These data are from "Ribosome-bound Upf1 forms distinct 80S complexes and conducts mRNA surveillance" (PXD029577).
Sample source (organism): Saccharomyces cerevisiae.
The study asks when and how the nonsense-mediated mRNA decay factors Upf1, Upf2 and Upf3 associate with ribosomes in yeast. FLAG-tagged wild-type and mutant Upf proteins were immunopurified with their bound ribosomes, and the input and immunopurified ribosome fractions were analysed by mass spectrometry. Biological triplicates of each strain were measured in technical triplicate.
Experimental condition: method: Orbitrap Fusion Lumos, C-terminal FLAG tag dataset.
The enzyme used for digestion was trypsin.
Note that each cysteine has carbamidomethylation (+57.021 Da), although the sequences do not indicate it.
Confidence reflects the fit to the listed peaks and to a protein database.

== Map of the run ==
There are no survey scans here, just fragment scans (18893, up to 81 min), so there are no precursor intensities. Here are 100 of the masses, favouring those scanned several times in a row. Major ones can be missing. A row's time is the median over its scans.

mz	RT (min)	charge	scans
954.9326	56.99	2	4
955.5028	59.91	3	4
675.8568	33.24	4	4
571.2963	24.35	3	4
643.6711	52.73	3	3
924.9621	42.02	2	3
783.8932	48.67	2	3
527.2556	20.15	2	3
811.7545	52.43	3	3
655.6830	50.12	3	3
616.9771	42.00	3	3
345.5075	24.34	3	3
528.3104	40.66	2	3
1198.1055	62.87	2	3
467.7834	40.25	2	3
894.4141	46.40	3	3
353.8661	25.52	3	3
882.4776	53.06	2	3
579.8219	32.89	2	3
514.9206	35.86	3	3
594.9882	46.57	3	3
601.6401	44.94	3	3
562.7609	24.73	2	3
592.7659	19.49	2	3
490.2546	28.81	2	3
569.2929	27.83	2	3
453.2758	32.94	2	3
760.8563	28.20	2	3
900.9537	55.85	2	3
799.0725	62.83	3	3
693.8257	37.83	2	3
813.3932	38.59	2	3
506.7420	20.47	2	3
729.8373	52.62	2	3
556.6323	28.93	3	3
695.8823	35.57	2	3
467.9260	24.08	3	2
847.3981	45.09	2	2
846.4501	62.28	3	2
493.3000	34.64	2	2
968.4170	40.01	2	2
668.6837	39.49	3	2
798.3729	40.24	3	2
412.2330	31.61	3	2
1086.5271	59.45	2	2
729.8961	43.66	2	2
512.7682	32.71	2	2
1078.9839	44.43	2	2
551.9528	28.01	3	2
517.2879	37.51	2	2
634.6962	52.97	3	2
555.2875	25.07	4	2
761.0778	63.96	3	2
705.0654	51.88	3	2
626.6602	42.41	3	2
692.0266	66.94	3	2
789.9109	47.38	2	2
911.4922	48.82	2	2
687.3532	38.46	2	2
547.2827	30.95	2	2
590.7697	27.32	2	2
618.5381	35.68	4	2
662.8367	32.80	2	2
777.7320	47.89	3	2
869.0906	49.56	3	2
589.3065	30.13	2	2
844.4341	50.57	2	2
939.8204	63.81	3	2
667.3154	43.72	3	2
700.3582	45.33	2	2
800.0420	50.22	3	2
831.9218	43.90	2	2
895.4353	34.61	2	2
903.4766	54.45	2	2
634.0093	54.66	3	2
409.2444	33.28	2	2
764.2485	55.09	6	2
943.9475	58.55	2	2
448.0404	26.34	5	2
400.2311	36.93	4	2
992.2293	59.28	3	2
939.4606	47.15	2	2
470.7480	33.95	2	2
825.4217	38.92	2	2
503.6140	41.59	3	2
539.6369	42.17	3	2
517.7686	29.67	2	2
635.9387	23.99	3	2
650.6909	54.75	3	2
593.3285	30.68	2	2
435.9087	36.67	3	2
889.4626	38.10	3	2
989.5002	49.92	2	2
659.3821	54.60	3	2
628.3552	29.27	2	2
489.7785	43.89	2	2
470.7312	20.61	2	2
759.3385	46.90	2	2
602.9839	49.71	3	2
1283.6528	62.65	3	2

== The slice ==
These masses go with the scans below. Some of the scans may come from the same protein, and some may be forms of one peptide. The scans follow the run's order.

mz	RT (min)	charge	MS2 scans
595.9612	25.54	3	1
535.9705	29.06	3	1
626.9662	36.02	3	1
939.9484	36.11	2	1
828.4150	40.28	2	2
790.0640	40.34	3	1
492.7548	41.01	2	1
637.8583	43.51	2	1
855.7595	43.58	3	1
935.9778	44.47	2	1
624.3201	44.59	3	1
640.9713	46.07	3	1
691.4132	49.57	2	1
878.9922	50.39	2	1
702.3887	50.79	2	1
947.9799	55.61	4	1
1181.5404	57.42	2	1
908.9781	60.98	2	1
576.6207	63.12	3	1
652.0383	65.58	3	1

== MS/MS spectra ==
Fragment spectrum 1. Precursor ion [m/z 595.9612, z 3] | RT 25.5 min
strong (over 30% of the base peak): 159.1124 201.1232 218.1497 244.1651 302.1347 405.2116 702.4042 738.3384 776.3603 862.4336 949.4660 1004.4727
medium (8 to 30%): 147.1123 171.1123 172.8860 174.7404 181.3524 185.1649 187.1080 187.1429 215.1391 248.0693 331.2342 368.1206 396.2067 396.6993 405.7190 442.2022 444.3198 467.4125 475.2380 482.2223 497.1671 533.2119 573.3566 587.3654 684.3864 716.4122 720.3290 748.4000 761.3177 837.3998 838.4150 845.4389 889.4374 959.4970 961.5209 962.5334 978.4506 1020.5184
Matches: {"LKHDDEVSCEELLAK": 0.99}
What each peak is:
m/z 147.11: y1
m/z 218.15: y2
m/z 331.23: y3
m/z 444.32: y4
m/z 573.36: y5
m/z 702.40: y6
m/z 862.43: y7
m/z 949.47: y8
m/z 475.24: y8²⁺
m/z 738.34: b6
m/z 837.40: b7
m/z 201.12: y2-NH3
m/z 684.39: y6-H2O
m/z 720.33: b6-H2O
m/z 776.36: b13-NH3²⁺
m/z 368.12: int(HDD)

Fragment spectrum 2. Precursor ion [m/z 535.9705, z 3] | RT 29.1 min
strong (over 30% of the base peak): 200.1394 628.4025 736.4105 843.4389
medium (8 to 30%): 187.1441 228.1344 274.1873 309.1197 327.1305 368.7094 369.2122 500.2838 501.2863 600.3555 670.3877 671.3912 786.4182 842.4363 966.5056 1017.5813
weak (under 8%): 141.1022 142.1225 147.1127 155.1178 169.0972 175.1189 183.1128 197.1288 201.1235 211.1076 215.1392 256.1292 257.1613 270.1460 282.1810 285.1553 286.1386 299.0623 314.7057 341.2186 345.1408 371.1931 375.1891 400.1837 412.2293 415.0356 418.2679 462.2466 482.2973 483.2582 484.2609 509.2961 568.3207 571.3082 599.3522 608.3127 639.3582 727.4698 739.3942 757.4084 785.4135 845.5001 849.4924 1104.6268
Matches: {"LTSSLSPALPAGVHQK": 0.99}
What each peak is:
m/z 147.11: y1
m/z 412.23: y3
m/z 568.32: y5
m/z 639.36: y6
m/z 736.41: y7
m/z 368.71: y7²⁺
m/z 849.49: y8
m/z 1017.58: y10
m/z 509.30: y10²⁺
m/z 1104.63: y11
m/z 215.14: b2
m/z 757.41: b8
m/z 257.16: y2-H2O
m/z 197.13: b2-H2O
m/z 371.19: b4-H2O
m/z 571.31: b6-H2O
m/z 739.39: b8-H2O
m/z 187.14: a2
m/z 228.13: int(AGV)
m/z 256.13: int(SPA)
m/z 282.18: int(PAL)
m/z 369.21: int(LSPA)
m/z 375.19: int(SSLS)
m/z 462.25: int(PAGVH)

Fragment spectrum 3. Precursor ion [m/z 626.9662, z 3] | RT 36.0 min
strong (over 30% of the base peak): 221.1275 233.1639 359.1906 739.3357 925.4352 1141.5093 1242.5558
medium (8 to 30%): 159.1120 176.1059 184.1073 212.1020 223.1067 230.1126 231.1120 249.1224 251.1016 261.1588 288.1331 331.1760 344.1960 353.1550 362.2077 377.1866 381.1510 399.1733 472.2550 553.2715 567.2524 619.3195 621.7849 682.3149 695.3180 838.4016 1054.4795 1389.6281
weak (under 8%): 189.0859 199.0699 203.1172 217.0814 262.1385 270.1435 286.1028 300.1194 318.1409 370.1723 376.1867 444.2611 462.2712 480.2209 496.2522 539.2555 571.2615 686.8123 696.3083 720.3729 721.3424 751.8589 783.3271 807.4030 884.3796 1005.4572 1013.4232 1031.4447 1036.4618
Matches: {"AGTFLFTSESVGEGHPDK": 0.99}
What each peak is:
m/z 262.14: y2
m/z 359.19: y3
m/z 496.25: y4
m/z 553.27: y5
m/z 682.31: y6
m/z 739.34: y7
m/z 370.17: y7²⁺
m/z 838.40: y8
m/z 925.44: y9
m/z 1054.48: y10
m/z 1141.51: y11
m/z 571.26: y11²⁺
m/z 1242.56: y12
m/z 621.78: y12²⁺
m/z 1389.63: y13
m/z 695.32: y13²⁺
m/z 751.86: y14²⁺
m/z 230.11: b3
m/z 1036.46: y10-H2O
m/z 212.10: b3-H2O
m/z 472.26: b5-H2O
m/z 619.32: b6-H2O
m/z 720.37: b7-H2O
m/z 807.40: b8-H2O
m/z 189.09: int(TS)
m/z 199.07: int(SE-H2O)
m/z 217.08: int(SE)
m/z 221.13: int(TF-CO)
m/z 231.11: int(TF-H2O)
m/z 233.16: int(FL-CO)
m/z 249.12: int(TF)
m/z 261.16: int(FL)
m/z 344.20: int(TFL-H2O)
m/z 362.21: int(TFL)
m/z 381.15: int(GEGH)

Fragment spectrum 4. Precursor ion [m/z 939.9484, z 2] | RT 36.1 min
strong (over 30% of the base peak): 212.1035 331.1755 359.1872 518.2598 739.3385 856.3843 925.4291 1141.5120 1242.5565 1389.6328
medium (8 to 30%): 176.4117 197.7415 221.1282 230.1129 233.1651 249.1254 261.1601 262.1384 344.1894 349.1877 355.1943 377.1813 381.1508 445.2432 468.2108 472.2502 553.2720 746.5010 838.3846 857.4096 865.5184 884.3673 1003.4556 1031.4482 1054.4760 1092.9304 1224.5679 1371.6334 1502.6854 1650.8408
The same neutral mass as scan 3, at another charge and at about the same time. Recurring here: that scan's y3, y5, y7, y9, y10, y11, y12 and y13.
Matches: {"AGTFLFTSESVGEGHPDK": 0.99}
What each peak is:
m/z 262.14: y2
m/z 359.19: y3
m/z 553.27: y5
m/z 739.34: y7
m/z 925.43: y9
m/z 1054.48: y10
m/z 1141.51: y11
m/z 1242.56: y12
m/z 1389.63: y13
m/z 1502.69: y14
m/z 230.11: b3
m/z 377.18: b4
m/z 1371.63: y13-H2O
m/z 212.10: b3-H2O
m/z 472.25: b5-H2O
m/z 349.19: a4
m/z 233.17: int(FL-CO)
m/z 261.16: int(FL)
m/z 381.15: int(GEGH)

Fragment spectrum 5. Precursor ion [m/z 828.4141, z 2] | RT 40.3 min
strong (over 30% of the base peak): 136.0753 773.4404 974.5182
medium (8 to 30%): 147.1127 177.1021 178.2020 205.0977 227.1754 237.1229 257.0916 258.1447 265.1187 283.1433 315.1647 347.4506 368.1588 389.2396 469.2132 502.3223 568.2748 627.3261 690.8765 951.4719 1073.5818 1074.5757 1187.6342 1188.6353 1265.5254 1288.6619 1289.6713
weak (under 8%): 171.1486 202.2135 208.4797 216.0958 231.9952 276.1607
Matches: {"GFYTNVSNPSSILEK": 0.99}
What each peak is:
m/z 147.11: y1
m/z 276.16: y2
m/z 389.24: y3
m/z 502.32: y4
m/z 773.44: y7
m/z 974.52: y9
m/z 1073.58: y10
m/z 1187.63: y11
m/z 1288.66: y12
m/z 205.10: b2
m/z 368.16: b3
m/z 469.21: b4
m/z 258.14: y2-H2O
m/z 177.10: a2
m/z 216.10: int(TN)
m/z 227.18: int(IL)
m/z 237.12: int(YT-CO)
m/z 265.12: int(YT)
m/z 315.16: int(TNV)
m/z 136.08: imm Y
m/z 1074.58: y10 iso1
m/z 1188.64: y11 iso1
m/z 1289.67: y12 iso1

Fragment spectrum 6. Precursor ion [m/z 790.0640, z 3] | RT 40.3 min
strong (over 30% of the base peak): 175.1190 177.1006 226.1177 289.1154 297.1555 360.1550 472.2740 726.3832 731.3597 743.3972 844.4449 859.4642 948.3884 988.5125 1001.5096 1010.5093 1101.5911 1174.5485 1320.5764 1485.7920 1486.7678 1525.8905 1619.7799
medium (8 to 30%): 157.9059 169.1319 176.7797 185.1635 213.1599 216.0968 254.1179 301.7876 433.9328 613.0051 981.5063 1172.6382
Relative to scan 5, this peptide measures about 712.36 Da heavier. Shifted by that mass: scan 5's y1 to 859.46 (y7 here), y2 to 988.51 (y8 here), y3 to 1101.59 (y9 here), y7 to 1485.79 (y13 here).
Matches: {"GFYTNVSNPSSILEKENIAER": 0.90}
What each peak is:
m/z 175.12: y1
m/z 859.46: y7
m/z 988.51: y8
m/z 1101.59: y9
m/z 1485.79: y13
m/z 743.40: y13²⁺
m/z 177.10: a2
m/z 216.10: int(TN)

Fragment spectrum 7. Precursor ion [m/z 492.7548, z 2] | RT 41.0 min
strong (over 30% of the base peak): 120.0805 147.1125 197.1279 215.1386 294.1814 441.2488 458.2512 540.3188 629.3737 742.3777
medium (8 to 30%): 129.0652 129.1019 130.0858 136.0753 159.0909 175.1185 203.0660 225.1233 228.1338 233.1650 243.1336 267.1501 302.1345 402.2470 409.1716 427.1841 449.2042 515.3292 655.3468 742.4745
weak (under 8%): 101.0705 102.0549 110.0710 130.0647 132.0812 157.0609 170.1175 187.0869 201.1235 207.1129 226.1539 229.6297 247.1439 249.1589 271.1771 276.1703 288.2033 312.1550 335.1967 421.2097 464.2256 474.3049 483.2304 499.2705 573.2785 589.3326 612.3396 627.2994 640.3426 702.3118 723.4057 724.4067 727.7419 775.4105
Matches: {"EISDVFFK": 0.99}
What each peak is:
m/z 147.11: y1
m/z 294.18: y2
m/z 441.25: y3
m/z 540.32: y4
m/z 655.35: y5
m/z 742.38: y6
m/z 243.13: b2
m/z 129.10: y1-H2O
m/z 130.09: y1-NH3
m/z 276.17: y2-H2O
m/z 225.12: b2-H2O
m/z 312.16: b3-H2O
m/z 427.18: b4-H2O
m/z 102.05: a1
m/z 215.14: a2
m/z 201.12: int(IS)
m/z 203.07: int(SD)
m/z 247.14: int(VF)
m/z 302.13: int(SDV)
m/z 449.20: int(SDVF)
m/z 120.08: imm F

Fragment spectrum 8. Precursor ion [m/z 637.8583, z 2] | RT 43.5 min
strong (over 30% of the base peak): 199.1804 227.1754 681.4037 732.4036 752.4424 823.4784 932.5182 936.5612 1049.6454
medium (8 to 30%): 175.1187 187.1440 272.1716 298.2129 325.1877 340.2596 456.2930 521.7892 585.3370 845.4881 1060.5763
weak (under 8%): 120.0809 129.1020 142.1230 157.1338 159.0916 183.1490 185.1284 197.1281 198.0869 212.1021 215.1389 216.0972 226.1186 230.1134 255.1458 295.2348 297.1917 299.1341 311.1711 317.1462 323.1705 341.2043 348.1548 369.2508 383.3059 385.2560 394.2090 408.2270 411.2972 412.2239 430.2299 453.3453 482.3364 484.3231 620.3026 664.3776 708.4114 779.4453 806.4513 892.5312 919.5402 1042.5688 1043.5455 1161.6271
Matches: {"ITQSIFEAIPR": 0.99}
What each peak is:
m/z 175.12: y1
m/z 272.17: y2
m/z 385.26: y3
m/z 456.29: y4
m/z 585.34: y5
m/z 732.40: y6
m/z 845.49: y7
m/z 932.52: y8
m/z 1060.58: y9
m/z 1161.63: y10
m/z 215.14: b2
m/z 430.23: b4
m/z 255.15: y2-NH3
m/z 1042.57: y9-H2O
m/z 1043.55: y9-NH3
m/z 521.79: y9-H2O²⁺
m/z 197.13: b2-H2O
m/z 325.19: b3-H2O
m/z 187.14: a2
m/z 299.13: int(TQS-H2O)
m/z 317.15: int(TQS)
m/z 348.15: int(FEA)
m/z 120.08: imm F

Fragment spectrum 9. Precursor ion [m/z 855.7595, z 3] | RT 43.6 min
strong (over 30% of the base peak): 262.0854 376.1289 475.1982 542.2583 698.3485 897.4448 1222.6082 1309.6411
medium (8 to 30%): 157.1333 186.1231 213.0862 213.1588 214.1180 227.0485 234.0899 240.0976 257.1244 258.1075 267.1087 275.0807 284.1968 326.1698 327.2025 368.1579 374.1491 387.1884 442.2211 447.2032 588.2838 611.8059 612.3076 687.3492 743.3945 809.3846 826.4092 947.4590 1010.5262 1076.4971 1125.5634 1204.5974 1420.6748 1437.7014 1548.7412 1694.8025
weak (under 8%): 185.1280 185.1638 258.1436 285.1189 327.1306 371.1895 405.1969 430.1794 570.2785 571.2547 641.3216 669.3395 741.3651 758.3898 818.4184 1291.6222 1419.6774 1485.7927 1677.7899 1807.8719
Matches: {"TCNVLVAIEQQSPDIAQGVHEEK": 0.99}
What each peak is:
m/z 405.20: y3
m/z 542.26: y4
m/z 641.32: y5
m/z 698.35: y6
m/z 826.41: y7
m/z 897.44: y8
m/z 1010.53: y9
m/z 1125.56: y10
m/z 1222.61: y11
m/z 611.81: y11²⁺
m/z 1309.64: y12
m/z 1437.70: y13
m/z 1694.80: y15
m/z 1807.87: y16
m/z 262.09: b2
m/z 376.13: b3
m/z 475.20: b4
m/z 588.28: b5
m/z 687.35: b6
m/z 758.39: b7
m/z 258.14: y2-H2O
m/z 387.19: y3-H2O
m/z 809.38: y7-NH3
m/z 1204.60: y11-H2O
m/z 1291.62: y12-H2O
m/z 1419.68: y13-H2O
m/z 1420.67: y13-NH3
m/z 1548.74: y14-NH3
m/z 1677.79: y15-NH3
m/z 570.28: b5-H2O
m/z 571.25: b5-NH3
m/z 669.34: b6-H2O
m/z 741.37: b7-NH3
m/z 234.09: a2
m/z 447.20: a4
m/z 157.13: int(AI-CO)
m/z 185.13: int(AI)
m/z 185.16: int(VL-CO)
m/z 186.12: int(NV-CO)
m/z 213.09: int(PD)
m/z 213.16: int(VL)
m/z 214.12: int(NV)
m/z 240.10: int(EQ-H2O)
m/z 257.12: int(QQ)
m/z 258.11: int(EQ)
m/z 267.11: int(HE)
m/z 275.08: int(CN)
m/z 284.20: int(LVA)
m/z 326.17: int(PDI)
m/z 327.20: int(NVL)
m/z 374.15: int(CNV)
m/z 612.31: y11²⁺ iso1

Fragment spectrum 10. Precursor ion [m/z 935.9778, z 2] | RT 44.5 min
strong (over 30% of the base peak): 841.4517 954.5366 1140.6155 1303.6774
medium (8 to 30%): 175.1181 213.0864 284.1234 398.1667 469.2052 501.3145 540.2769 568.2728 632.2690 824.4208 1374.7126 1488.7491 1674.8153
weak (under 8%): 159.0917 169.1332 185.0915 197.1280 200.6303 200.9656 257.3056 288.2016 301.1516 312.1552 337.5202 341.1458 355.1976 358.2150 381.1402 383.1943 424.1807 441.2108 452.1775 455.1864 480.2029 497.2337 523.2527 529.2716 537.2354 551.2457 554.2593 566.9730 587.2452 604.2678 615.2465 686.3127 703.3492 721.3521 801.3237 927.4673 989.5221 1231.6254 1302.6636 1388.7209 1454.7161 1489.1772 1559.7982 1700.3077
Matches: {"VPDANAYWLPNENVIR": 0.99}
What each peak is:
m/z 175.12: y1
m/z 288.20: y2
m/z 501.31: y4
m/z 841.45: y7
m/z 954.54: y8
m/z 1140.62: y9
m/z 1303.68: y10
m/z 1374.71: y11
m/z 1488.75: y12
m/z 1559.80: y13
m/z 1674.82: y14
m/z 197.13: b2
m/z 312.16: b3
m/z 383.19: b4
m/z 497.23: b5
m/z 568.27: b6
m/z 824.42: y7-NH3
m/z 480.20: b5-NH3
m/z 551.25: b6-NH3
m/z 169.13: a2
m/z 355.20: a4
m/z 540.28: a6
m/z 927.47: prec-NH3²⁺
m/z 185.09: int(PD-CO)
m/z 213.09: int(PD)
m/z 284.12: int(PDA)
m/z 341.15: int(PNE)
m/z 398.17: int(PDAN)
m/z 455.19: int(PNEN)
m/z 469.21: int(PDANA)
m/z 554.26: int(PNENV)
m/z 632.27: int(PDANAY)
m/z 159.09: imm W

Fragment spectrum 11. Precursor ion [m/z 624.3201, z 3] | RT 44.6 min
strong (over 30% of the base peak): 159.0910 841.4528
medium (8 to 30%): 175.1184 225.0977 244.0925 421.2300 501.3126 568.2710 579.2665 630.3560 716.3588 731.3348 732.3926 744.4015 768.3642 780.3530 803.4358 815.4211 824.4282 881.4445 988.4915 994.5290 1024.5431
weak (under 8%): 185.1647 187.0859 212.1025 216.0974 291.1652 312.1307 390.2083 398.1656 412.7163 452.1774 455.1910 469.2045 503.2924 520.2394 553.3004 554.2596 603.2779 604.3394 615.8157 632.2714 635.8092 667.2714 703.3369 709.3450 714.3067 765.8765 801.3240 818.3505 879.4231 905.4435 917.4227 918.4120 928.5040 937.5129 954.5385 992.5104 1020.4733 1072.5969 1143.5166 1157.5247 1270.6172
The same neutral mass as scan 10, in a different charge state and at about the same time. The peaks in common include scan 10's b6, y1, y4, y7 and y8.
Matches: {"VPDANAYWLPNENVIR": 0.99}
What each peak is:
m/z 175.12: y1
m/z 501.31: y4
m/z 630.36: y5
m/z 744.40: y6
m/z 841.45: y7
m/z 421.23: y7²⁺
m/z 954.54: y8
m/z 568.27: b6
m/z 731.33: b7
m/z 917.42: b8
m/z 824.43: y7-NH3
m/z 412.72: y7-NH3²⁺
m/z 937.51: y8-NH3
m/z 714.31: b7-NH3
m/z 703.34: a7
m/z 212.10: int(PN)
m/z 216.10: int(NE-CO)
m/z 244.09: int(NE)
m/z 398.17: int(PDAN)
m/z 455.19: int(PNEN)
m/z 469.20: int(PDANA)
m/z 554.26: int(PNENV)
m/z 632.27: int(PDANAY)
m/z 159.09: imm W

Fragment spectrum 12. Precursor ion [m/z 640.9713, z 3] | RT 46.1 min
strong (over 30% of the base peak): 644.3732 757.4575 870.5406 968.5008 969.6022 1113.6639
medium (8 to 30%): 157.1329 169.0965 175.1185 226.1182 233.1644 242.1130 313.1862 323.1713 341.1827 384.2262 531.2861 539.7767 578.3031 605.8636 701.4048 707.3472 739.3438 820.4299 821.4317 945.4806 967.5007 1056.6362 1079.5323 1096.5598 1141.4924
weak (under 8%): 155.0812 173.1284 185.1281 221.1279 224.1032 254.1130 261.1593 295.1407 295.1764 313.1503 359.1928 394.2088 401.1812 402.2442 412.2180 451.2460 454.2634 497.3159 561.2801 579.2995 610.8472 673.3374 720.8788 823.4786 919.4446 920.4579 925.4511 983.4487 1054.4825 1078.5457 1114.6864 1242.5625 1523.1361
Compared with scan 4, the neutral mass is about 42.01 Da heavier. Recurring here: scan 4's y3, y7, y10, y11 and y12.
Matches: {"(+42.01)-AGTFLFTSESVGEGHPDK": 0.90}
What each peak is:
m/z 359.19: y3
m/z 739.34: y7
m/z 925.45: y9
m/z 1054.48: y10
m/z 1141.49: y11
m/z 1242.56: y12
m/z 341.18: y3-H2O
m/z 254.11: b3-H2O
m/z 401.18: b4-H2O
Another precursor seems to contribute: ALQFLEQFQR, 2+, precursor 640.34. Ions: y1 175.12, b2 185.13, b3 313.19, y4 578.30, y5 707.35, y6 820.43, y7 967.50

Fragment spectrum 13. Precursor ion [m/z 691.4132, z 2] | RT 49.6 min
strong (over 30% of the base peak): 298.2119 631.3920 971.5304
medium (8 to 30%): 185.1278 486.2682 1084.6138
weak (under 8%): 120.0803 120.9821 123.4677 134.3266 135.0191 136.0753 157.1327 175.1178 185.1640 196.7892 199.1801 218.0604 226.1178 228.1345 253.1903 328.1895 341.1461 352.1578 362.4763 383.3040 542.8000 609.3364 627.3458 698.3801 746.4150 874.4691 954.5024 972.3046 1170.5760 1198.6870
Matches: {"LAIIPQDPVLFR": 0.99}
What each peak is:
m/z 175.12: y1
m/z 631.39: y5
m/z 746.42: y6
m/z 874.47: y7
m/z 971.53: y8
m/z 486.27: y8²⁺
m/z 1084.61: y9
m/z 185.13: b2
m/z 298.21: b3
m/z 954.50: y8-NH3
m/z 157.13: a2
m/z 226.12: int(PQ)
m/z 341.15: int(PQD)
m/z 120.08: imm F

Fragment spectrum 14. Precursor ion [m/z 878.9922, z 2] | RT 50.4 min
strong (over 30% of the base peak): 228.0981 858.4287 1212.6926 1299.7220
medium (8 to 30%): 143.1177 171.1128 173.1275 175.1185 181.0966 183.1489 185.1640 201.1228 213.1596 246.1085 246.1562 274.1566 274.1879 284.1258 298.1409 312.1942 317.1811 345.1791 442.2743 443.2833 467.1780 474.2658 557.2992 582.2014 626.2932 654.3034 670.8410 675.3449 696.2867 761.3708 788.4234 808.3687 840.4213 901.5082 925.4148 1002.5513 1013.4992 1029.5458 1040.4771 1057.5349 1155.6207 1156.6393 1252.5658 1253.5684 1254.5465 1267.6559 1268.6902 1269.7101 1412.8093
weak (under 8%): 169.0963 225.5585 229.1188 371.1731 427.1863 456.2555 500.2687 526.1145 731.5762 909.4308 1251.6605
Matches: {"SSAVLSPITILSAQDVR": 0.99}
What each peak is:
m/z 175.12: y1
m/z 274.19: y2
m/z 675.34: y6
m/z 788.42: y7
m/z 901.51: y8
m/z 1002.55: y9
m/z 1212.69: y11
m/z 1299.72: y12
m/z 1412.81: y13
m/z 246.11: b3
m/z 345.18: b4
m/z 228.10: b3-H2O
m/z 317.18: a4

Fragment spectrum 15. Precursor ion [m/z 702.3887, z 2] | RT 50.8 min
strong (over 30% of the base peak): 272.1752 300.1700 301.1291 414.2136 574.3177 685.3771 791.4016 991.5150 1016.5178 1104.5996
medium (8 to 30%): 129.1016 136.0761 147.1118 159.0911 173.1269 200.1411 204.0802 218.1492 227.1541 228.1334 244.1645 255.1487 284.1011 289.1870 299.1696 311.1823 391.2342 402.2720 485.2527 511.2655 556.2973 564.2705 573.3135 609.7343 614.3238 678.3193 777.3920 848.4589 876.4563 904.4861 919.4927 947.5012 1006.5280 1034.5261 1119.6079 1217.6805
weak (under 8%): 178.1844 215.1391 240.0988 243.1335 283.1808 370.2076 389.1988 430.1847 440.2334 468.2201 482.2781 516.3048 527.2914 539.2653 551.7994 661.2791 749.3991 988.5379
Matches: {"WILSILNSGSASR": 0.99}
What each peak is:
m/z 564.27: y6
m/z 678.32: y7
m/z 791.40: y8
m/z 904.49: y9
m/z 991.52: y10
m/z 1104.60: y11
m/z 1217.68: y12
m/z 300.17: b2
m/z 661.28: y7-NH3
m/z 482.28: b4-H2O
m/z 272.18: a2
m/z 159.09: imm W

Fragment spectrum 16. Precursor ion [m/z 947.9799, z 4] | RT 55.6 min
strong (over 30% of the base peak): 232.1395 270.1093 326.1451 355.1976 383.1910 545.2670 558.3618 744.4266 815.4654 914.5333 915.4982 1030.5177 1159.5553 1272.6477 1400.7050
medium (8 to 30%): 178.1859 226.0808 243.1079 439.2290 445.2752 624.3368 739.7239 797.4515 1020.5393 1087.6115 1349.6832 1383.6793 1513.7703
Matches: {"NQTLINLLQFSSQNSEKEDEEQEAVVAGELGQLK": 0.60}
What each peak is:
m/z 445.28: y4
m/z 558.36: y5
m/z 744.43: y7
m/z 815.47: y8
m/z 914.53: y9
m/z 243.11: b2
m/z 797.45: b7
m/z 226.08: b2-NH3
m/z 326.15: b3-H2O
m/z 439.23: b4-H2O

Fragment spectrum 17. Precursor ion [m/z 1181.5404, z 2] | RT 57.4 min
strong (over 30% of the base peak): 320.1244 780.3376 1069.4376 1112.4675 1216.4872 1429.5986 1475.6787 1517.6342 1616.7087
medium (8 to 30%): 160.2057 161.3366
Matches: {"GDFIQSVVSNVFSSDSSNEESK": 0.60}
What each peak is:
m/z 780.34: y7
m/z 1069.44: y10
m/z 1216.49: y11
m/z 1429.60: y13
m/z 320.12: b3

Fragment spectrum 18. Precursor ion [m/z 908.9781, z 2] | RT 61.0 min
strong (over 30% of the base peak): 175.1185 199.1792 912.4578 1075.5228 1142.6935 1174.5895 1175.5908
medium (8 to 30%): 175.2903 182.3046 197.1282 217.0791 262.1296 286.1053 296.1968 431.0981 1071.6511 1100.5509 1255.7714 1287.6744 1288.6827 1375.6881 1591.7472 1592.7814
Matches: {"LLSESIVYFENSIFR": 0.90}
What each peak is:
m/z 175.12: y1
m/z 912.46: y7
m/z 1075.52: y8
m/z 1174.59: y9
m/z 1287.67: y10
m/z 296.20: b3-H2O
m/z 199.18: a2
m/z 1175.59: y9 iso1
m/z 1288.68: y10 iso1

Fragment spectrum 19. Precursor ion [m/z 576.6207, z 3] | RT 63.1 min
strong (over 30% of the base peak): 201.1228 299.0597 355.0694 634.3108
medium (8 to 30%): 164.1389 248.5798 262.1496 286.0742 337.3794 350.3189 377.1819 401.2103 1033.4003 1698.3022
Matches: {"DIYLFDDVLSAVDSR": 0.60}
What each peak is:
m/z 262.15: y2
m/z 377.18: y3
m/z 634.31: y6
m/z 201.12: a2

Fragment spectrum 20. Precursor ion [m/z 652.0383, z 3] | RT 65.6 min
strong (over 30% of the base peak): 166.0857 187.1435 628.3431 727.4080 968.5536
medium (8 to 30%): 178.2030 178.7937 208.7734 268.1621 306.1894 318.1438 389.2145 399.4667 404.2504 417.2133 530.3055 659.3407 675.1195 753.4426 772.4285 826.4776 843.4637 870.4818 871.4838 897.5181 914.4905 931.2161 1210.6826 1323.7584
Matches: {"TIPGYVLELAAVVSHLGSK": 0.99}
What each peak is:
m/z 404.25: y4
m/z 628.34: y6
m/z 727.41: y7
m/z 826.48: y8
m/z 897.52: y9
m/z 968.55: y10
m/z 1210.68: y12
m/z 1323.76: y13
m/z 870.48: y17²⁺
m/z 187.14: a2
m/z 318.14: int(PGY)
m/z 417.21: int(PGYV)
m/z 659.34: int(PGYVLE)

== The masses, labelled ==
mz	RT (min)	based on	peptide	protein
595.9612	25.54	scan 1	LKHDDEVSCEELLAK	DOP1
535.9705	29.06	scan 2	LTSSLSPALPAGVHQK	DOP1
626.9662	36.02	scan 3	AGTFLFTSESVGEGHPDK	SAM1
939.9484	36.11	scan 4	AGTFLFTSESVGEGHPDK	SAM1
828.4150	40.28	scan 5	GFYTNVSNPSSILEK	DOP1
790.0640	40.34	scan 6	GFYTNVSNPSSILEKENIAER	DOP1
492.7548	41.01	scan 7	EISDVFFK	DOP1
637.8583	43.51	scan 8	ITQSIFEAIPR	DOP1
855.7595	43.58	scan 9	TCNVLVAIEQQSPDIAQGVHEEK	SAM1
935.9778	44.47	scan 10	VPDANAYWLPNENVIR	LAT1
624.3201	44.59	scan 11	VPDANAYWLPNENVIR	LAT1
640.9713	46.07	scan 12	(+42.01)-AGTFLFTSESVGEGHPDK	SAM1
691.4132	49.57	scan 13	LAIIPQDPVLFR	YOR1
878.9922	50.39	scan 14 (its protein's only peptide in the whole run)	SSAVLSPITILSAQDVR	PEX31 (rests on one peptide)
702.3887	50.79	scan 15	WILSILNSGSASR	DOP1
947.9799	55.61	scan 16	NQTLINLLQFSSQNSEKEDEEQEAVVAGELGQLK (uncertain)	YOR1, if the peptide is right
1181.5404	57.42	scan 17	GDFIQSVVSNVFSSDSSNEESK (uncertain)	DOP1, if the peptide is right
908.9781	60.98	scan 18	LLSESIVYFENSIFR	DOP1
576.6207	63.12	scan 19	DIYLFDDVLSAVDSR (uncertain)	YOR1, if the peptide is right
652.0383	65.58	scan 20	TIPGYVLELAAVVSHLGSK	DOP1

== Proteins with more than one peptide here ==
- Scans 1, 2, 5, 6, 7, 8, 15, 18 and 20: 9 peptides of Protein DOP1 (DOP1, Q03921). These scans cover residues 79-94, 550-564, 567-587, 651-661, 794-806, 1001-1015, 1314-1321 and 1387-1405 of its 1698 residues. Scan 17 may belong here too.
- Scans 3, 4, 9 and 12: 2 peptides of S-adenosylmethionine synthase 1 (SAM1, P10659). These scans cover residues 2-19 and 90-112 of its 382 residues.